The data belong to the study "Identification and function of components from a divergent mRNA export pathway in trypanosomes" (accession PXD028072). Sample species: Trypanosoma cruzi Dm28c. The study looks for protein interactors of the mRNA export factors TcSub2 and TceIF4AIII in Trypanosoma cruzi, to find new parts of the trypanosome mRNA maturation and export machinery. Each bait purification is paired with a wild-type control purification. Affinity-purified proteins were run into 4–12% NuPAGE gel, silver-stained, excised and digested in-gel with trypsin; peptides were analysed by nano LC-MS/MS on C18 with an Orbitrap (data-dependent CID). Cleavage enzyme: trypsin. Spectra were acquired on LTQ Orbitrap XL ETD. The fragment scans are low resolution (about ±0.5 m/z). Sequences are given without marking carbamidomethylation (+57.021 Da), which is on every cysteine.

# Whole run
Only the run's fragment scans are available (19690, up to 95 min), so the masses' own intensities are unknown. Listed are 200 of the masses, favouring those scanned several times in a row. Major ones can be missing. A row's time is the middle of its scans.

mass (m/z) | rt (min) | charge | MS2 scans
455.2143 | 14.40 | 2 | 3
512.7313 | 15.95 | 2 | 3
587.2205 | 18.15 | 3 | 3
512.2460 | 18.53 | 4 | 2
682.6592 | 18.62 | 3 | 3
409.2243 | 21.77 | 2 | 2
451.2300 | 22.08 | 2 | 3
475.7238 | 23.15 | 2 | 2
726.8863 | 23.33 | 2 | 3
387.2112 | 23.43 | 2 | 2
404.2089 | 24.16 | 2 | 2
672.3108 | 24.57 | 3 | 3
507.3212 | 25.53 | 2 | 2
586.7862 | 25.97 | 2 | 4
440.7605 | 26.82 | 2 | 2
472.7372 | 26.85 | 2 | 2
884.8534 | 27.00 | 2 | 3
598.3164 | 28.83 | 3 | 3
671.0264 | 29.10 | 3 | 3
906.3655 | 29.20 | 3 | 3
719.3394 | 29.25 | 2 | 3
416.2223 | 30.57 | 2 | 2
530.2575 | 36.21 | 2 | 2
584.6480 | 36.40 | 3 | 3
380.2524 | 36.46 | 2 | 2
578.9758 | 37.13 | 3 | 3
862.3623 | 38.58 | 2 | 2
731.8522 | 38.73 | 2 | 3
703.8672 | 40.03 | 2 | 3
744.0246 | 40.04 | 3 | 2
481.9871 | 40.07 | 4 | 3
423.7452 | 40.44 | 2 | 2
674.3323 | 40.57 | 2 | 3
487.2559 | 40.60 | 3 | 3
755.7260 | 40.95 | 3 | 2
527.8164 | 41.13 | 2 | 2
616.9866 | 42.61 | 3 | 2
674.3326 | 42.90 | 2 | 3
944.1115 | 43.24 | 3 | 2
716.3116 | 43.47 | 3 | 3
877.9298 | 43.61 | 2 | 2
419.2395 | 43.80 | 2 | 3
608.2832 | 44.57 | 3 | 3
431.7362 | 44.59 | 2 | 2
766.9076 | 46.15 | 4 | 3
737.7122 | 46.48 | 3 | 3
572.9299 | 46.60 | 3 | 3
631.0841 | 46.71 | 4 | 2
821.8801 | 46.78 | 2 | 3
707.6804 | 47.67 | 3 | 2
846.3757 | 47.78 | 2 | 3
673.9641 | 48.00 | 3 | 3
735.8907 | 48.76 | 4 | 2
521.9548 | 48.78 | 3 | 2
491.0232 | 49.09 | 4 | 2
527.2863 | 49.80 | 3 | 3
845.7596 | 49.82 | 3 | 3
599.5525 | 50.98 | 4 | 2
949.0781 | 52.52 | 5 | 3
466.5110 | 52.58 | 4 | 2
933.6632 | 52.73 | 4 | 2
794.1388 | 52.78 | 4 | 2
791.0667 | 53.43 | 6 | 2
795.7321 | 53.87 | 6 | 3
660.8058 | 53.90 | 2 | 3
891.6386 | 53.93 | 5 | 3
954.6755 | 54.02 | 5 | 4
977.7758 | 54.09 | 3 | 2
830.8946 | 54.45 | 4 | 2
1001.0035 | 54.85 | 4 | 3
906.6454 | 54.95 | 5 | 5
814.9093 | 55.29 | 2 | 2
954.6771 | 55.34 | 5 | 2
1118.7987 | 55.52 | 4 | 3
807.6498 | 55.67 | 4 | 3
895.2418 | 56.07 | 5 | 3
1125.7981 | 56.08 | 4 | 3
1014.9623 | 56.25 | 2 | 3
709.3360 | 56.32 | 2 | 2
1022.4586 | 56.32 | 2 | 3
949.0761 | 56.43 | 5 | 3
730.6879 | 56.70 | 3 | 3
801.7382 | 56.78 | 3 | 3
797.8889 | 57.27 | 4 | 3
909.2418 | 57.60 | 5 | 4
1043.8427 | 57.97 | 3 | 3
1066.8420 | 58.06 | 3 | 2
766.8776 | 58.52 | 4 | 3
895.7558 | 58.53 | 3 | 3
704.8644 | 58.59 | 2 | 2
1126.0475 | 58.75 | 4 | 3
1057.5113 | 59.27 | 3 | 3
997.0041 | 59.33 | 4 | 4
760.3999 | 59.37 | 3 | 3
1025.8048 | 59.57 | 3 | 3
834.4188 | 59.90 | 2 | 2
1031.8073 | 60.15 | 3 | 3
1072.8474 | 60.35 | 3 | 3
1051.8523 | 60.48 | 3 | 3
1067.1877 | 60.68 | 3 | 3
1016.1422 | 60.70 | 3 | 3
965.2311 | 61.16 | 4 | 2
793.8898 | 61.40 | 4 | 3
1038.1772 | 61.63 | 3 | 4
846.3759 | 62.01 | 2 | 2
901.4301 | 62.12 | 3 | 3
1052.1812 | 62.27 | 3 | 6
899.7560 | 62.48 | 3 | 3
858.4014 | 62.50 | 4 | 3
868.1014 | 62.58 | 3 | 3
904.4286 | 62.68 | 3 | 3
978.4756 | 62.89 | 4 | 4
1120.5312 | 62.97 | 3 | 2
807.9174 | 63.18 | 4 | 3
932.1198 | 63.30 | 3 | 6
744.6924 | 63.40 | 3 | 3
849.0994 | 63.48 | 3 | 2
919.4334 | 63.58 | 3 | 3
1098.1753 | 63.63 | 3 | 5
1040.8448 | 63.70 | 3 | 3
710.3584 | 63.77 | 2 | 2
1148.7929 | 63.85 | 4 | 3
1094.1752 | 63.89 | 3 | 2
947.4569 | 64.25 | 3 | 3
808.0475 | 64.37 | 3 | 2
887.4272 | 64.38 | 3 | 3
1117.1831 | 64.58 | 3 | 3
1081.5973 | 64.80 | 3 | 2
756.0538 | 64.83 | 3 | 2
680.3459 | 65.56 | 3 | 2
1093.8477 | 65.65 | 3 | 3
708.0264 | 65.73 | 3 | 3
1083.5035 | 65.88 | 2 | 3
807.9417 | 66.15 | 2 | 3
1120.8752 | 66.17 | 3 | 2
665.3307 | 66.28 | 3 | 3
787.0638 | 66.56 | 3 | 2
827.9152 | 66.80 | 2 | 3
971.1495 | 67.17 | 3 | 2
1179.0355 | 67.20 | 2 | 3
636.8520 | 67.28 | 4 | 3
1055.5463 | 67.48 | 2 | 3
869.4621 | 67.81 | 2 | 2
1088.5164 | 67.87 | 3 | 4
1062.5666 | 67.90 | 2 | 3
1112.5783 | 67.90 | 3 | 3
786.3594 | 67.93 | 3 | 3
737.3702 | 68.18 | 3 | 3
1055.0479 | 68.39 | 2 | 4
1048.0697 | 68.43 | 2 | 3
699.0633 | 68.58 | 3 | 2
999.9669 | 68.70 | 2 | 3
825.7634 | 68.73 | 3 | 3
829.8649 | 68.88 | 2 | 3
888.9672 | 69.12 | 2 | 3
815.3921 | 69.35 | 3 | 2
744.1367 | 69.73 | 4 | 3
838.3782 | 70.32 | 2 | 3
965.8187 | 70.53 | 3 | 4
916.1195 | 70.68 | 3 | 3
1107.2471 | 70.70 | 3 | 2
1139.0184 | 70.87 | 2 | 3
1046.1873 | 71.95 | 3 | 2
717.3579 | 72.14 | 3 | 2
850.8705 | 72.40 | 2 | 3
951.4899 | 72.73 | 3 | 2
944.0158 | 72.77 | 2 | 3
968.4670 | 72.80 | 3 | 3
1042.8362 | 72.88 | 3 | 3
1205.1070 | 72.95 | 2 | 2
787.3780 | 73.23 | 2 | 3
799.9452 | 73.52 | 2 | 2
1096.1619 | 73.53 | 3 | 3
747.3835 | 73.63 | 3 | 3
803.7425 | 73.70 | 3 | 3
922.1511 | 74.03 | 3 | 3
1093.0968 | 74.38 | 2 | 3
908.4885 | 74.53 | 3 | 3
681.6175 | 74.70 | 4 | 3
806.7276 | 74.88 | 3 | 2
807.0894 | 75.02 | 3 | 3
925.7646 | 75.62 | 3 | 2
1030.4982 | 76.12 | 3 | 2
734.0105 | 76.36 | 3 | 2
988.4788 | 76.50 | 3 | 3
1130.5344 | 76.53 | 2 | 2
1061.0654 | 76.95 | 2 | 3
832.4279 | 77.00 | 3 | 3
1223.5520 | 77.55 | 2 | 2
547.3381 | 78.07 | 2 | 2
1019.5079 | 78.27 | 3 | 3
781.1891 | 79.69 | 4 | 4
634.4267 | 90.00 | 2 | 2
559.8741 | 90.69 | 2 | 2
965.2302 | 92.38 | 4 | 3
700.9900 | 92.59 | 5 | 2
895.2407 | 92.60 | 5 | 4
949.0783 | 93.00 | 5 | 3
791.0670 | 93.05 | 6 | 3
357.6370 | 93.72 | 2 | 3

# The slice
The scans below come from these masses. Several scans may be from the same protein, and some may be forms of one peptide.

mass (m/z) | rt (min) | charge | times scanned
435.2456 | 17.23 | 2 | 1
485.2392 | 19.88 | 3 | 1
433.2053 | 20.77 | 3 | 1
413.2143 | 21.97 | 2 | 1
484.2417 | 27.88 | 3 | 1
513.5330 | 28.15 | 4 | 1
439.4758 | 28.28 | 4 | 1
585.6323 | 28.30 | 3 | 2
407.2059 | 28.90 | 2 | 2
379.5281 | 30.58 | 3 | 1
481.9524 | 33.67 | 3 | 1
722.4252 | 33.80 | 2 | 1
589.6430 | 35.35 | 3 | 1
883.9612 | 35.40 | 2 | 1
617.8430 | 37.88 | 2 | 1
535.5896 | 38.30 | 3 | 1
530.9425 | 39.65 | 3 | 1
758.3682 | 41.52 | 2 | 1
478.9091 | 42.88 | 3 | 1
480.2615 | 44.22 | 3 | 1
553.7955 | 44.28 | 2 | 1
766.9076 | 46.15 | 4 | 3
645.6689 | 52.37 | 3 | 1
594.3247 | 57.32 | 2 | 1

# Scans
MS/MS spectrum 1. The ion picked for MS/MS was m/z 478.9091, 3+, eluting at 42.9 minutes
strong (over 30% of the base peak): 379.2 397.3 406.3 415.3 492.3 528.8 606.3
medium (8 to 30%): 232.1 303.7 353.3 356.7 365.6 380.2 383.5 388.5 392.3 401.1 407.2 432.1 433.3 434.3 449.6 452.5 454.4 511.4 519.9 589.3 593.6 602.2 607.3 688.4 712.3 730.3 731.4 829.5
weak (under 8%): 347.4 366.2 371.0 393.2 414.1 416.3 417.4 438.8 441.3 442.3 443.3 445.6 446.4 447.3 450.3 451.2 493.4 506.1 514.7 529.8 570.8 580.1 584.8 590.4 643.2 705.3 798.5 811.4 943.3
Matched peaks:
y5	606.3
y3	379.2
b7-18^2+	406.3
b9^2+	528.8
y4	492.3
b7^2+	415.3
b9-18^2+	519.9
y5 isotope	607.3
b6	730.3
b6-18^2+	356.7
y5^2+	303.7
y3 isotope	380.2
b10^2+	602.2
y6-17	688.4
y6^2+	353.3
y5-17	589.3
y2	232.1
b6^2+	365.6
b7	829.5
y9^2+	511.4
b6 isotope	731.4
b6-18	712.3
b8	943.3
y6	705.3
b5	643.2
b3	414.1
b7-18	811.4
y4 isotope	493.4
Proposed peptide: FHEQTSVNLFGR
Match probability: 0.99
Source protein: Flagellum targeting protein kharon1 (TCDM_03483, V5B3K7)

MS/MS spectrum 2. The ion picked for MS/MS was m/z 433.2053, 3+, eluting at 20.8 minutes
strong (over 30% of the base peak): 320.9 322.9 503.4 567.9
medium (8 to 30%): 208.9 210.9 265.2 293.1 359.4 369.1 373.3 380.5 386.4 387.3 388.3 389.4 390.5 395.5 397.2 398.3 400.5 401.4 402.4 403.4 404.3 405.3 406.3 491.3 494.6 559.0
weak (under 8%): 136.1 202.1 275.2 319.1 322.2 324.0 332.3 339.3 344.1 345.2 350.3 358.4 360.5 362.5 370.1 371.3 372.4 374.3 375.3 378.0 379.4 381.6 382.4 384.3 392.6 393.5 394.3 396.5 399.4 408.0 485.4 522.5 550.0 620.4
Matched peaks:
y9^2+	503.4
y10^2+	567.9
y4	404.3
y4-17	387.3
a2	265.2
y5	491.3
b2	293.1
y4-18	386.4
y6	620.4
b2-18	275.2
Proposed peptide: YEDRNESTVGK
Match probability: 0.98
Source protein: Flagellum targeting protein kharon1 (TCDM_03483, V5B3K7)

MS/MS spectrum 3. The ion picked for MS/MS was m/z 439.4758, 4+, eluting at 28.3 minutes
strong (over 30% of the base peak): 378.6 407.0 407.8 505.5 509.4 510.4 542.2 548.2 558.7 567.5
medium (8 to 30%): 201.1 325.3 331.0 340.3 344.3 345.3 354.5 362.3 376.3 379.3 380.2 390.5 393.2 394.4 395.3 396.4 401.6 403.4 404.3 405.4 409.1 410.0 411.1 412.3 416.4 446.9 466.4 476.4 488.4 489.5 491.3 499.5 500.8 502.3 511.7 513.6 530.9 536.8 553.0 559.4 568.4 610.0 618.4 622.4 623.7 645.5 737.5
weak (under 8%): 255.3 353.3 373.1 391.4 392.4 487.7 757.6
Matched peaks:
y14^3+	505.5
b10^3+	378.6
y5	509.4
b10^2+	567.5
y15^3+	548.2
y11^3+	407.0
y5 isotope	510.4
y12^2+	645.5
y9^2+	488.4
y4	362.3
y6	622.4
y11^2+	610.0
y7	737.5
b4	466.4
y10^2+	553.0
y4-18	344.3
y14^2+	757.6
y5^2+	255.3
Proposed peptide: LKSHANETHDIFGTGK
Match probability: 0.99
Source protein: Flagellum targeting protein kharon1 (TCDM_03483, V5B3K7)

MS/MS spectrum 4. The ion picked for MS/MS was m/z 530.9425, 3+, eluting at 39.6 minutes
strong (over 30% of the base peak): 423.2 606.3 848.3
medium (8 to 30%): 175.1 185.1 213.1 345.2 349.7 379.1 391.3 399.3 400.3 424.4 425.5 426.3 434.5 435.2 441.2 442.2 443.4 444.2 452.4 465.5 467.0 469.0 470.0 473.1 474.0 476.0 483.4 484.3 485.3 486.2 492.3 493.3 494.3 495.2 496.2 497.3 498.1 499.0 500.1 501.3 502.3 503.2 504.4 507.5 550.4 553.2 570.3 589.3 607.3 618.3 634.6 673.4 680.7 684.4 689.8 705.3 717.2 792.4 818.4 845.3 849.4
Compared with scan 1, the neutral mass is about 156.10 Da heavier. Recurring here: scan 1's y3, y4, y5 and y6. Moved by the same mass, divided by the ion's charge: scan 1's b3 to 570.3 (b4 here), b10^2+ to 680.7 (b11^2+ here).
Matched peaks:
b3-18	423.2
y5	606.3
b3	441.2
y5 isotope	607.3
b5^2+	349.7
y3	379.1
y4	492.3
b9^2+	550.4
y6	705.3
y7	792.4
b11^2+	680.7
b4	570.3
y1	175.1
Proposed peptide: RFHEQTSVNLFGR
Match probability: 0.99
Source protein: Flagellum targeting protein kharon1 (TCDM_03483, V5B3K7)

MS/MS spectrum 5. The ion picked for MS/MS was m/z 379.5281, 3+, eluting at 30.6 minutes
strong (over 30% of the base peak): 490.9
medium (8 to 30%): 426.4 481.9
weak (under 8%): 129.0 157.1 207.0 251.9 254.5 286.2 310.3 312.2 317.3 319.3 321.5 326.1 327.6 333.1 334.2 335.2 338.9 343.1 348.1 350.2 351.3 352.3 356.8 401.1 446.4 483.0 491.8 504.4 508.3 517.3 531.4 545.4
Matched peaks:
y8^2+	490.9
b9^2+ or y8-18^2+	481.9
y7^2+	426.4
a2	129.0
y4	508.3
y5^2+	319.3
y5-18^2+	310.3
Proposed peptide: GVEDVEPVHR
Match probability: 0.99
Source protein: Flagellum targeting protein kharon1 (TCDM_03483, V5B3K7)

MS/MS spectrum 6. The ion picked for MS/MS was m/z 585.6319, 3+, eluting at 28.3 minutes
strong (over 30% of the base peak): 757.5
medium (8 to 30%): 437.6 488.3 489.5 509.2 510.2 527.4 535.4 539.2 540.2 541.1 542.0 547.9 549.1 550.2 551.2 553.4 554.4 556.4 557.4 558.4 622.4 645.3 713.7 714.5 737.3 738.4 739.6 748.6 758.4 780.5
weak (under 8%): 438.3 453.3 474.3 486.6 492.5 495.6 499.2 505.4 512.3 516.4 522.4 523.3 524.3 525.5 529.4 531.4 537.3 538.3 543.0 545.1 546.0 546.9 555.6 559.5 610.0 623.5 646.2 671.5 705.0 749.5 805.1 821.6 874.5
Same neutral mass as scan 3, in a different charge state and at about the same time. Recurring here: that scan's y5, y6, y7, y9^2+, y12^2+ and y14^2+.
Matched peaks:
y14^2+	757.5
y9^2+	488.3
y7	737.3
y13^2+	713.7
y8^2+	437.6
y12^2+	645.3
y5	509.2
y7 isotope	738.4
y6	622.4
b7	780.5
b5	537.3
y8	874.5
Proposed peptide: LKSHANETHDIFGTGK
Match probability: 0.99
Source protein: Flagellum targeting protein kharon1 (TCDM_03483, V5B3K7)

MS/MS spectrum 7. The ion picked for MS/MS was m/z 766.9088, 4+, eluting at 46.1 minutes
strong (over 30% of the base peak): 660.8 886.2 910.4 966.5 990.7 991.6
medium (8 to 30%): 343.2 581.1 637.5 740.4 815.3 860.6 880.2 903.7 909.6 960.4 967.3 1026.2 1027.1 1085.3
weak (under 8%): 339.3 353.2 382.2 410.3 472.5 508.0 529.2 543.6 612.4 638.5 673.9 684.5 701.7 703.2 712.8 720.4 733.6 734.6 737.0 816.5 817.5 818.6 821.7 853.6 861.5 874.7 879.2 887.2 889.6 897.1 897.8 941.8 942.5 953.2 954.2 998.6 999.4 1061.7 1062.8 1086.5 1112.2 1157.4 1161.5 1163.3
Matched peaks:
y25^3+	886.2
y18^2+	990.7
y9	966.5
y18^3+	660.8
y26^3+	909.6
y3	343.2
y9 isotope	967.3
y16^2+	860.6
b12	1085.3
y11^2+	581.1
y26-18^3+	903.7
y12^2+	637.5
y23-18^3+	815.3
y19^2+	1026.2
b4	339.3
y20^2+	1061.7
y21^2+	1112.2
b12 isotope	1086.5
b5	410.3
Proposed peptide: APGLAPPHTTAAPYSETELPPRPAEAVPVK
Match probability: 0.99
Source protein: Flagellum targeting protein kharon1 (TCDM_03483, V5B3K7)

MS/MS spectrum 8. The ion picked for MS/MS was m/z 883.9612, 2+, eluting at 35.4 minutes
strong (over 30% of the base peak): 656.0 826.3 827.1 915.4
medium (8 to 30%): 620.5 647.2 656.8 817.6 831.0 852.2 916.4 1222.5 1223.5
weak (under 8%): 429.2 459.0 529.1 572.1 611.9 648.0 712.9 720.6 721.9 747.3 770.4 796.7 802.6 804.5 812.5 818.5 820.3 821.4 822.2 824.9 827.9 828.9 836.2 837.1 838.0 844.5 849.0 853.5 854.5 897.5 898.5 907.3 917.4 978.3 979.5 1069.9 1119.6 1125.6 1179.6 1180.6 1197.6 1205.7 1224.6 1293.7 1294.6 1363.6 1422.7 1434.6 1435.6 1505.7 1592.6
Matched peaks:
y14^2+	656.0
y17^2+	826.3
y10	915.4
y13-17	1222.5
b13^2+ or y14-18^2+	647.2
y10 isotope	916.4
y13-17 isotope	1223.5
b8	852.2
y13^2+	620.5
y17-18^2+	817.6
y10-17	898.5
y14-17	1293.7
y15-17	1422.7
y8	747.3
y10-18	897.5
a4	429.2
b15 isotope	1435.6
b15	1434.6
y14-17 isotope	1294.6
y15^2+	720.6
b16	1505.7
y12-17	1125.6
b17	1592.6
b14	1363.6
Proposed peptide: DLVEAPARPASANAAASR
Match probability: 0.99
Source protein: Flagellum targeting protein kharon1 (TCDM_03483, V5B3K7)

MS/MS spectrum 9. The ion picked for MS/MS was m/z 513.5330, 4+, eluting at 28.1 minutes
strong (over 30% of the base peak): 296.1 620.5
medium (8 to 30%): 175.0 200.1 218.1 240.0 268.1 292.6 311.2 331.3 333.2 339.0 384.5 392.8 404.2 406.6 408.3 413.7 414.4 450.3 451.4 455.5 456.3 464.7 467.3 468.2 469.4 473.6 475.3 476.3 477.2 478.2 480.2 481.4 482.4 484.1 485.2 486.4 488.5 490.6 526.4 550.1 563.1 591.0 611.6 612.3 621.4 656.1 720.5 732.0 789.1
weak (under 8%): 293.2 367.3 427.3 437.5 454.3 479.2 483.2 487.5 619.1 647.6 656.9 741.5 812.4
Relative to scan 8, the neutral mass is about 284.20 Da heavier. Shared peaks include scan 8's y13^2+, y14^2+ and y15^2+.
Matched peaks:
y13^2+	620.5
y14^2+	656.1
y15^2+	720.5
b14^2+	732.0
y5	475.3
y4	404.2
b5	612.3
y3	333.2
y1	175.0
b8^2+	455.5
b15^2+	789.1
b7	812.4
b6	741.5
Proposed peptide: RKDLVEAPARPASANAAASR
Match probability: 0.99
Source protein: Flagellum targeting protein kharon1 (TCDM_03483, V5B3K7)

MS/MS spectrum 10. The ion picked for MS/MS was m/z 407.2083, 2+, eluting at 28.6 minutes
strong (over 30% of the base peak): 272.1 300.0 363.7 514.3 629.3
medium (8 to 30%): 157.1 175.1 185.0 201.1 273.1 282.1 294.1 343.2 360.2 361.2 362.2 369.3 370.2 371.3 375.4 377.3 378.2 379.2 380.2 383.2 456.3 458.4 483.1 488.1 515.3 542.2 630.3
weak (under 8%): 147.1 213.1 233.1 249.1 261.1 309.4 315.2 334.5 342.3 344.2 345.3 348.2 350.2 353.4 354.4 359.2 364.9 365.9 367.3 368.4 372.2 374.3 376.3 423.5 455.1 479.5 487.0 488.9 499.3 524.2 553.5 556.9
Matched peaks:
y6^2+	363.7
y2 or a3	272.1
y5	629.3
y4	514.3
b3	300.0
b5	542.2
b2	185.0
y5 isotope	630.3
a2 or y1-18	157.1
b3-18	282.1
y4 isotope	515.3
y1	175.1
b5-18	524.2
Proposed peptide: SPDIEPR
Match probability: 0.95
Source protein: Flagellum targeting protein kharon1 (TCDM_03483, V5B3K7)

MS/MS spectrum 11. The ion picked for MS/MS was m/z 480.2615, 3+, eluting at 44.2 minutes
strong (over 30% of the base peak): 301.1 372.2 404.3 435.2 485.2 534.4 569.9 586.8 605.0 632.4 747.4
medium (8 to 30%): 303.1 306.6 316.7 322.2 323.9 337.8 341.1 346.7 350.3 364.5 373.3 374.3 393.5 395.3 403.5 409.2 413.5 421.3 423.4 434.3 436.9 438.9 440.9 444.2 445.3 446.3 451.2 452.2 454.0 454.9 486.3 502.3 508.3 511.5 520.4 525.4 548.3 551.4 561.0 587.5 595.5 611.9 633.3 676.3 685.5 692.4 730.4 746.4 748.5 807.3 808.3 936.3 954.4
Matched peaks:
y4	372.2
y5	485.2
b8^2+	404.3
y6	632.4
y3	301.1
b10^2+	534.4
b11^2+	569.9
y7	747.4
b7^2+	346.7
b8	807.3
b5	508.3
y7^2+	374.3
y4 isotope	373.3
a3	322.2
y6 isotope	633.3
b6^2+	303.1
y5 isotope	486.3
y7 isotope	748.5
b3	350.3
b4	421.3
b7	692.4
b8 isotope	808.3
b9	954.4
Proposed peptide: IVHASPSDFLAGPK
Match probability: 0.99
Source protein: Flagellum targeting protein kharon1 (TCDM_03483, V5B3K7)

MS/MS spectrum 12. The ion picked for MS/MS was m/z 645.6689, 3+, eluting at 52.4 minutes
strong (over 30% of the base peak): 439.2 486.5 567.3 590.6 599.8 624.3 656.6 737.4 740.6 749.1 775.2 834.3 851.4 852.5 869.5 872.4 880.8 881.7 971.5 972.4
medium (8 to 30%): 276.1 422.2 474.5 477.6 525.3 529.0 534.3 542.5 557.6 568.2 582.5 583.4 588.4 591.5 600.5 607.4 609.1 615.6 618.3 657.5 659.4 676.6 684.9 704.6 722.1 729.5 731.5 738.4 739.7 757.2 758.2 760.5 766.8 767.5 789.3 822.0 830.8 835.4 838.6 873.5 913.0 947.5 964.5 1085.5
Matched peaks:
y7	851.4
y5	624.3
y6	737.4
b12^2+	656.6
b11^2+	599.8
b9	971.5
b8	872.4
y3	439.2
b14^2+	749.1
y4	567.3
y7 isotope	852.5
b9 isotope	972.4
b16^2+	880.8
b9^2+	486.5
b15^2+	830.8
b8 isotope	873.5
b13^2+	684.9
y8	964.5
y8-17	947.5
y6 isotope	738.4
y2	276.1
y3-17	422.2
Proposed peptide: NKANESLDVLNLGQYTR
Match probability: 0.99
Source protein: Flagellum targeting protein kharon1 (TCDM_03483, V5B3K7)

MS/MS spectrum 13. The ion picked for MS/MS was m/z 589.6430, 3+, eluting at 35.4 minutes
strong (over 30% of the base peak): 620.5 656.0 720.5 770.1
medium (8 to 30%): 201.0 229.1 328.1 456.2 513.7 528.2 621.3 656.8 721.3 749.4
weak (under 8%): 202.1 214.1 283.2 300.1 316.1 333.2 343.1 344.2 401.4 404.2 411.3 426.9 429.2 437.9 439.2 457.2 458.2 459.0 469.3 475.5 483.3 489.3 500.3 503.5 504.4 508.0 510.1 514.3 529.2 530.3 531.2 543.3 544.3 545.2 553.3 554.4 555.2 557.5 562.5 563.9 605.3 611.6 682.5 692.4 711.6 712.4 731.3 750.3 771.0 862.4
Same neutral mass as scan 8, at another charge and at about the same time. Recurring here: scan 8's y13^2+, y14^2+ and y15^2+.
Matched peaks:
y15^2+	720.5
y13^2+	620.5
y14^2+	656.0
y16^2+	770.1
y16^3+	513.7
b5	528.2
b2	229.1
b3	328.1
a2	201.0
b5 isotope	529.2
b14^2+	682.5
y4	404.2
b11^2+	554.4
a3	300.1
Proposed peptide: DLVEAPARPASANAAASR
Match probability: 0.99
Source protein: Flagellum targeting protein kharon1 (TCDM_03483, V5B3K7)

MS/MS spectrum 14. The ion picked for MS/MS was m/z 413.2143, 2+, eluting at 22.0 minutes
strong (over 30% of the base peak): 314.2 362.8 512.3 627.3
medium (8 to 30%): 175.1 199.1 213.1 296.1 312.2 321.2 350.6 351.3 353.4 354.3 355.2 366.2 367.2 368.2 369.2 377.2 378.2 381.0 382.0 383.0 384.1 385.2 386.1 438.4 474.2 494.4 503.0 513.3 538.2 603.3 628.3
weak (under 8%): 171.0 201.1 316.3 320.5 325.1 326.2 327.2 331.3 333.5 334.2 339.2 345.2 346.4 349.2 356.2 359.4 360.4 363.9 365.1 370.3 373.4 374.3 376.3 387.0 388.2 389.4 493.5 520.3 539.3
Matched peaks:
y6^2+	362.8
y5	627.3
y4	512.3
b3	314.2
y1	175.1
y5 isotope	628.3
y2	312.2
b3-18	296.1
b2	199.1
y4 isotope	513.3
a2	171.0
Proposed peptide: TPDISHR
Match probability: 0.60
Source protein: Flagellum targeting protein kharon1 (TCDM_03483, V5B3K7), if the peptide is right

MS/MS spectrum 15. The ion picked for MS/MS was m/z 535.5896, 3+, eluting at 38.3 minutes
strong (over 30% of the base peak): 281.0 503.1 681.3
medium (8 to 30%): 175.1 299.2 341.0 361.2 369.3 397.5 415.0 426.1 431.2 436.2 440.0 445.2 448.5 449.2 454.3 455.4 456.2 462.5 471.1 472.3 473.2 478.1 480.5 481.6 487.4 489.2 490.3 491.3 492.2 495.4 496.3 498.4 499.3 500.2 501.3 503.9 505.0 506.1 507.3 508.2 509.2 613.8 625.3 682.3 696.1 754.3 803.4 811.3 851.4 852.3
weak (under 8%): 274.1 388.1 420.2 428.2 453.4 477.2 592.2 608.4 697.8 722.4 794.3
Matched peaks:
y5	681.3
y7	851.4
b6	625.3
y3	361.2
y7^2+	426.1
y5 isotope	682.3
b7	754.3
y7 isotope	852.3
y1	175.1
y6	794.3
y2	274.1
b6-17	608.4
Proposed peptide: GPKDNLEGLCCSVR
Match probability: 0.99
Source protein: Flagellum targeting protein kharon1 (TCDM_03483, V5B3K7)

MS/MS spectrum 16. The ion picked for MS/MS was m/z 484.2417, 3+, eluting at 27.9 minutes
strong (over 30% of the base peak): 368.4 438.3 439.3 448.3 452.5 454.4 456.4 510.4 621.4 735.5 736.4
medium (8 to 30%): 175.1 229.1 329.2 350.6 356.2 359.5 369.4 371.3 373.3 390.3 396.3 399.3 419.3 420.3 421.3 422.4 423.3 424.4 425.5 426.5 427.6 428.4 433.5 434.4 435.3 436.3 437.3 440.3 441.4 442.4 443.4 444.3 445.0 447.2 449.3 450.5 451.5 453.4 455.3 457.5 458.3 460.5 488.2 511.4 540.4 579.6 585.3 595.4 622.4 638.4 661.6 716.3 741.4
Matched peaks:
y6^2+	368.4
y6	735.5
y4	510.4
y6 isotope	736.4
y5-17	621.4
b4	488.2
y3	373.3
b6	716.3
y5	638.4
b5	585.3
y4 isotope	511.4
y5-17 isotope	622.4
y3-17 or b3-17	356.2
y1	175.1
Proposed peptide: KEDDPMPQHVVR
Match probability: 0.99
Source protein: Flagellum targeting protein kharon1 (TCDM_03483, V5B3K7)

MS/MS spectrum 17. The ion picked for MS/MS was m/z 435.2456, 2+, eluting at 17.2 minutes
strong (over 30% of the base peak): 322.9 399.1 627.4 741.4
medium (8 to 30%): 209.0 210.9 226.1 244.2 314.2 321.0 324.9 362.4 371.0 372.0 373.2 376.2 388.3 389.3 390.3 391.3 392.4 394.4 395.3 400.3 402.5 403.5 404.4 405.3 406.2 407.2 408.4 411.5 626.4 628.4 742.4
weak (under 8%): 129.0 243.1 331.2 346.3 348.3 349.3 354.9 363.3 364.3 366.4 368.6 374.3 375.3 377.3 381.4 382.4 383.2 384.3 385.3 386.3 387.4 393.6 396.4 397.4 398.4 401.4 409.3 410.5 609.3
Matched peaks:
y7	627.4
y8	741.4
y7 isotope	628.4
b2-17 or y2-18	226.1
y8 isotope	742.4
y2	244.2
b7	626.4
b8^2+ or y8-18^2+	362.4
b2	243.1
y4-18	384.3
Proposed peptide: KNPGASAPK
Match probability: 0.98
Source protein: Flagellum targeting protein kharon1 (TCDM_03483, V5B3K7)

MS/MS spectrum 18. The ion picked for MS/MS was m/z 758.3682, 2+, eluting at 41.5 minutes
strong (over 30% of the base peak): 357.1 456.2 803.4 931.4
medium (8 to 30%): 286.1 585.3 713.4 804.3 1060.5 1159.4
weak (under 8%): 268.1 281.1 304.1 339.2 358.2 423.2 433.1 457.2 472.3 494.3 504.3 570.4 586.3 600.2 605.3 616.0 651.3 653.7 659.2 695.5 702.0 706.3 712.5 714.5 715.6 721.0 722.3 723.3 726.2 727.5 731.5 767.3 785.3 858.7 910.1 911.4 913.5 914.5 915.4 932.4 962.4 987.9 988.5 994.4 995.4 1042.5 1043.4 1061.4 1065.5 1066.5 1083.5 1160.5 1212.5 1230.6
Matched peaks:
y7	803.4
b5	456.2
b4	357.1
y8	931.4
y9	1060.5
b6	585.3
y7 isotope	804.3
b3	286.1
y10	1159.4
b7	713.4
y3	433.1
b11-18	1065.5
b3-18	268.1
y7-18	785.3
y9 isotope	1061.4
y4	504.3
y8 isotope	932.4
y13^2+	702.0
y5	605.3
b10-18	994.4
b5 isotope	457.2
y6	706.3
b6 isotope	586.3
b7 isotope	714.5
y2	304.1
y11	1230.6
y10 isotope	1160.5
y9-17	1043.4
y8-17	914.5
y8-18	913.5
b11	1083.5
b7-18	695.5
y8-17 isotope	915.4
y9-18	1042.5
b9	911.4
b4 isotope	358.2
b4-18	339.2
Proposed peptide: (+42.01)-ATAAVEQPTTAEER
Match probability: 0.99
Source protein: Flagellum targeting protein kharon1 (TCDM_03483, V5B3K7)

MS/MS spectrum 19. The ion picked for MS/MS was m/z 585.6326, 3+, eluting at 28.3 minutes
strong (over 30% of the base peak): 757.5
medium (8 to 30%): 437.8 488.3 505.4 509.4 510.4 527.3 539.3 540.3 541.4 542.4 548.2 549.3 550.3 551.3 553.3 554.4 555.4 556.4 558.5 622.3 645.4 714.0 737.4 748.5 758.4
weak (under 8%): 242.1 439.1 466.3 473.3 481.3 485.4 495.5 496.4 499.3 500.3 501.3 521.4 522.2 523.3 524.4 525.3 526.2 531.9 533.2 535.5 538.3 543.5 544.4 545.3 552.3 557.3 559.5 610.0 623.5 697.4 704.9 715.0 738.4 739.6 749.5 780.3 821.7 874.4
Same neutral mass as scan 3, at another charge and at about the same time. Recurring here: that scan's y6, y7, y9^2+, y11^2+, y12^2+, y14^2+, y14^3+ and y15^3+.
Matched peaks:
y14^2+	757.5
y13^2+	714.0
b10-18^2+	558.5
y15^3+	548.2
y7	737.4
y9^2+	488.3
y14-18^2+	748.5
y8^2+	437.8
y5	509.4
y6	622.3
y14^3+	505.4
y12^2+	645.4
b7	780.3
y7 isotope	738.4
y11^2+	610.0
y8	874.4
b12^2+	697.4
b2	242.1
b4	466.3
Proposed peptide: LKSHANETHDIFGTGK
Match probability: 0.99
Source protein: Flagellum targeting protein kharon1 (TCDM_03483, V5B3K7)

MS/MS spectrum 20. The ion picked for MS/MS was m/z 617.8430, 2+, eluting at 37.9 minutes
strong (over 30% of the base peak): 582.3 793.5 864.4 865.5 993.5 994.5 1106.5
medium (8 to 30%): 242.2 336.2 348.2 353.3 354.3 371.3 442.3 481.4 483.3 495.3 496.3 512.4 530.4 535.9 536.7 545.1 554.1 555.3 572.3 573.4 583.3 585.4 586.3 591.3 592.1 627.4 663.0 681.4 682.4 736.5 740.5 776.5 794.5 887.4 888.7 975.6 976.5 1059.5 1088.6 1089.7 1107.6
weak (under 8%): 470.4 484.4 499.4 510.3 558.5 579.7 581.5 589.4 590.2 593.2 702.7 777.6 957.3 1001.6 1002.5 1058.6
Matched peaks:
y9	993.5
y10	1106.5
y9 isotope	994.5
y8	864.4
y8 isotope	865.5
y7	793.5
y10 isotope	1107.6
y4	495.3
b8	887.4
y9-18	975.6
b3	371.3
b6	627.4
b4	442.3
b7	740.5
b2	242.2
y10-17	1089.7
y6	736.5
y5-17	591.3
b5-18	481.4
y3	348.2
b3-17	354.3
y10^2+	554.1
b3-18	353.3
y7-17	776.5
b10	1088.6
b9	1001.6
y5-18	590.2
b5	499.4
Proposed peptide: KLEAGQLFNSK
Match probability: 0.99
Source protein: Flagellum targeting protein kharon1 (TCDM_03483, V5B3K7)

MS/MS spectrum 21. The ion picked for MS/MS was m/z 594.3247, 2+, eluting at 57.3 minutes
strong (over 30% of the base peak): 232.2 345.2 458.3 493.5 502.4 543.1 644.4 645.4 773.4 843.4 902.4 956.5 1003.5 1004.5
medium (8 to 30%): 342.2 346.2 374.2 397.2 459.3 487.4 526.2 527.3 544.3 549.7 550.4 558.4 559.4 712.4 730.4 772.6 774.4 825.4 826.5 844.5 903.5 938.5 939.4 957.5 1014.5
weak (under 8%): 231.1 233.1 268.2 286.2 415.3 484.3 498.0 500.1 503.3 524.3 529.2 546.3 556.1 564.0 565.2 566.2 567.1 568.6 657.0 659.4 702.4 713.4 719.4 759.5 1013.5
Matched peaks:
y5	644.4
y8^2+	502.4
y6	773.4
y4	458.3
y8	1003.5
y3	345.2
y2	232.2
b8	956.5
y7	902.4
y5 isotope	645.4
b7	843.4
y8 isotope	1004.5
b8 isotope	957.5
y6 isotope	774.4
b8-18	938.5
b6	730.4
b7-18	825.4
b5-18	526.2
b6-18	712.4
y4 isotope	459.3
b4-18	397.2
y7 isotope	903.5
b7-18 isotope	826.5
b7 isotope	844.5
b5-18 isotope	527.3
b8-18 isotope	939.4
b4	415.3
a6	702.4
b9	1013.5
b3	286.2
b6-18 isotope	713.4
b3-18	268.2
Proposed peptide: ALTEEWILGR
Match probability: 0.99
Source protein: Flagellum targeting protein kharon1 (TCDM_03483, V5B3K7)

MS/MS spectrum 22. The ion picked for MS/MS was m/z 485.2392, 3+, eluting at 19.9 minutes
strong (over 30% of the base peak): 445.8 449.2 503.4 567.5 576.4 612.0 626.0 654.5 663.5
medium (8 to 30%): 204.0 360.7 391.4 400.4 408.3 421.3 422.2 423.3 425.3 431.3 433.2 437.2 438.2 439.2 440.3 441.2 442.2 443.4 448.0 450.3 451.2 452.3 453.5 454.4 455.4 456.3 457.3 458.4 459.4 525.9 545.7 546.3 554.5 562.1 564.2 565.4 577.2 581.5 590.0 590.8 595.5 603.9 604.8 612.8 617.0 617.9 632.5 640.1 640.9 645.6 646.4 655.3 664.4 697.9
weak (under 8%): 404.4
Relative to scan 2, the neutral mass is about 156.10 Da heavier. Recurring here: scan 2's y4 and y9^2+. Moved by the same mass: scan 2's b2 to 449.2 (b3 here).
Matched peaks:
b11^2+	654.5
b9^2+	576.4
b10^2+	626.0
b3	449.2
y8^2+	445.8
y9^2+	503.4
b9-18^2+ or y10^2+	567.5
b4	564.2
y2	204.0
b8^2+	525.9
b4 isotope	565.4
y4	404.4
Proposed peptide: RYEDRNESTVGK
Match probability: 0.99
Source protein: Flagellum targeting protein kharon1 (TCDM_03483, V5B3K7)

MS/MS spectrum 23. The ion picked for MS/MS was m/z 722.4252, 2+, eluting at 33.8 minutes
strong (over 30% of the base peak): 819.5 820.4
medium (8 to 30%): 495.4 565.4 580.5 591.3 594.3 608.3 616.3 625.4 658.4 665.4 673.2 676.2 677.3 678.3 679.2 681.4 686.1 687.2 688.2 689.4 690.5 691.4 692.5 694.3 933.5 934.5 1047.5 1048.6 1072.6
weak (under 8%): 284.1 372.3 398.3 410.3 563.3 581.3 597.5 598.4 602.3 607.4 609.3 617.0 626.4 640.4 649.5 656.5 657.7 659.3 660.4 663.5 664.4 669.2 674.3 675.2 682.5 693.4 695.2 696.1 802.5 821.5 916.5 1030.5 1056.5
Matched peaks:
y7	819.5
y7 isotope	820.4
y5 or b6	625.4
y11^2+	616.3
y9	1047.5
b6-17 or y5-17	608.3
y8	933.5
y12^2+	673.2
y8 isotope	934.5
y9 isotope	1048.6
b10	1072.6
y9-17	1030.5
b3	284.1
y7^2+	410.3
y3	372.3
Proposed peptide: VLALNNPPPRPQK
Match probability: 0.99
Source protein: Flagellum targeting protein kharon1 (TCDM_03483, V5B3K7)

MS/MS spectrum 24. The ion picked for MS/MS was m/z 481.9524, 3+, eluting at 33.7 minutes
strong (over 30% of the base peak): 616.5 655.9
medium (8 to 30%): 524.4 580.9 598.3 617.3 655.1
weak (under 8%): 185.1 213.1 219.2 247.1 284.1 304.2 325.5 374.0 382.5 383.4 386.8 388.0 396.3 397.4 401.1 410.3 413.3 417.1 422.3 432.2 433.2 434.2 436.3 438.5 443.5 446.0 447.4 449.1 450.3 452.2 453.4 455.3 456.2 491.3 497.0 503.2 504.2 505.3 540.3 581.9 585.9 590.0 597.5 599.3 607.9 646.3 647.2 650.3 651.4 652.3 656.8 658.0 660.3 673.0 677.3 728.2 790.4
Same neutral mass as scan 23, at another charge and at about the same time. Recurring here: scan 23's b3, y11^2+ and y12^2+.
Matched peaks:
y11^2+	616.5
y10^2+	580.9
y9^2+	524.4
y12^2+	673.0
b2	213.1
a2	185.1
b3	284.1
Proposed peptide: VLALNNPPPRPQK
Match probability: 0.90
Source protein: Flagellum targeting protein kharon1 (TCDM_03483, V5B3K7)

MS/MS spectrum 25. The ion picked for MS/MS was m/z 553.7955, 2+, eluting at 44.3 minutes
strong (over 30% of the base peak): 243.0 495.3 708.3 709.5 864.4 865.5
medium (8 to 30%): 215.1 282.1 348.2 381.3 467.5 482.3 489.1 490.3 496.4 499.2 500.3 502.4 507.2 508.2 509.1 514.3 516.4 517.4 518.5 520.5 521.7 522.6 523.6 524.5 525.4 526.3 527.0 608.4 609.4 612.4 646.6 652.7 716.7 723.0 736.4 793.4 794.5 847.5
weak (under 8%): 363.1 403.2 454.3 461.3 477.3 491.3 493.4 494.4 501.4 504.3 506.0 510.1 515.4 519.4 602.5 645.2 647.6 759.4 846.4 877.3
Against scan 20, the neutral mass is about 128.10 Da lighter. Shared peaks include that scan's y3, y4, y6, y7 and y8. Moved by the same mass: that scan's b3 to 243.0 (b2 here), b6 to 499.2 (b5 here), b7 to 612.4 (b6 here), b8 to 759.4 (b7 here).
Matched peaks:
y8	864.4
y8 isotope	865.5
y4	495.3
b2	243.0
y5	608.4
y7	793.4
a2	215.1
y6	736.4
b5	499.2
y3	348.2
y5 isotope	609.4
b6	612.4
y7 isotope	794.5
b5-17	482.3
y8-17	847.5
b7	759.4
y4-18	477.3
Proposed peptide: LEAGQLFNSK
Match probability: 0.99
Source protein: Flagellum targeting protein kharon1 (TCDM_03483, V5B3K7)

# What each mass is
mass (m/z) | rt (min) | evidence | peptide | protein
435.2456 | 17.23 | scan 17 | KNPGASAPK | Flagellum targeting protein kharon1 (V5B3K7)
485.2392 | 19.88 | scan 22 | RYEDRNESTVGK | Flagellum targeting protein kharon1 (V5B3K7)
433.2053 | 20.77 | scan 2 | YEDRNESTVGK | Flagellum targeting protein kharon1 (V5B3K7)
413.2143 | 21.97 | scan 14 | TPDISHR (uncertain) | Flagellum targeting protein kharon1 (V5B3K7), if the peptide is right
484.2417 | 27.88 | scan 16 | KEDDPMPQHVVR | Flagellum targeting protein kharon1 (V5B3K7)
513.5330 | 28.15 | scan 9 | RKDLVEAPARPASANAAASR | Flagellum targeting protein kharon1 (V5B3K7)
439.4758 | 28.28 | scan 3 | LKSHANETHDIFGTGK | Flagellum targeting protein kharon1 (V5B3K7)
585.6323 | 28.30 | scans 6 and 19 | LKSHANETHDIFGTGK | Flagellum targeting protein kharon1 (V5B3K7)
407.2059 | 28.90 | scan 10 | SPDIEPR | Flagellum targeting protein kharon1 (V5B3K7)
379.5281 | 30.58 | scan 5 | GVEDVEPVHR | Flagellum targeting protein kharon1 (V5B3K7)
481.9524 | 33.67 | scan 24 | VLALNNPPPRPQK | Flagellum targeting protein kharon1 (V5B3K7)
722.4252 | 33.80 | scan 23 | VLALNNPPPRPQK | Flagellum targeting protein kharon1 (V5B3K7)
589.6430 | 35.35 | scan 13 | DLVEAPARPASANAAASR | Flagellum targeting protein kharon1 (V5B3K7)
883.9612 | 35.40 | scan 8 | DLVEAPARPASANAAASR | Flagellum targeting protein kharon1 (V5B3K7)
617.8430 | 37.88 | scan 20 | KLEAGQLFNSK | Flagellum targeting protein kharon1 (V5B3K7)
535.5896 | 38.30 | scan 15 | GPKDNLEGLCCSVR | Flagellum targeting protein kharon1 (V5B3K7)
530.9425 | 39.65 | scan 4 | RFHEQTSVNLFGR | Flagellum targeting protein kharon1 (V5B3K7)
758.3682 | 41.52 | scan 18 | (+42.01)-ATAAVEQPTTAEER | Flagellum targeting protein kharon1 (V5B3K7)
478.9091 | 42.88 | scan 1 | FHEQTSVNLFGR | Flagellum targeting protein kharon1 (V5B3K7)
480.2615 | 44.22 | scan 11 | IVHASPSDFLAGPK | Flagellum targeting protein kharon1 (V5B3K7)
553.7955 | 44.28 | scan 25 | LEAGQLFNSK | Flagellum targeting protein kharon1 (V5B3K7)
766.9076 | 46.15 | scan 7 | APGLAPPHTTAAPYSETELPPRPAEAVPVK | Flagellum targeting protein kharon1 (V5B3K7)
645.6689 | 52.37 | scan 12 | NKANESLDVLNLGQYTR | Flagellum targeting protein kharon1 (V5B3K7)
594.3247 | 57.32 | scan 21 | ALTEEWILGR | Flagellum targeting protein kharon1 (V5B3K7)

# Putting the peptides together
- Scans 1, 2, 3, 4, 5, 6, 7, 8, 9, 10, 11, 12, 13, 15, 16, 17, 18, 19, 20, 21, 22, 23, 24 and 25: 20 peptides of Flagellum targeting protein kharon1 (TCDM_03483, V5B3K7). These scans cover residues 2-28, 73-86, 97-130, 133-146, 157-186, 190-202, 225-241, 274-308, 347-366 and 370-387 of its 405 residues. Scan 14 may belong here too.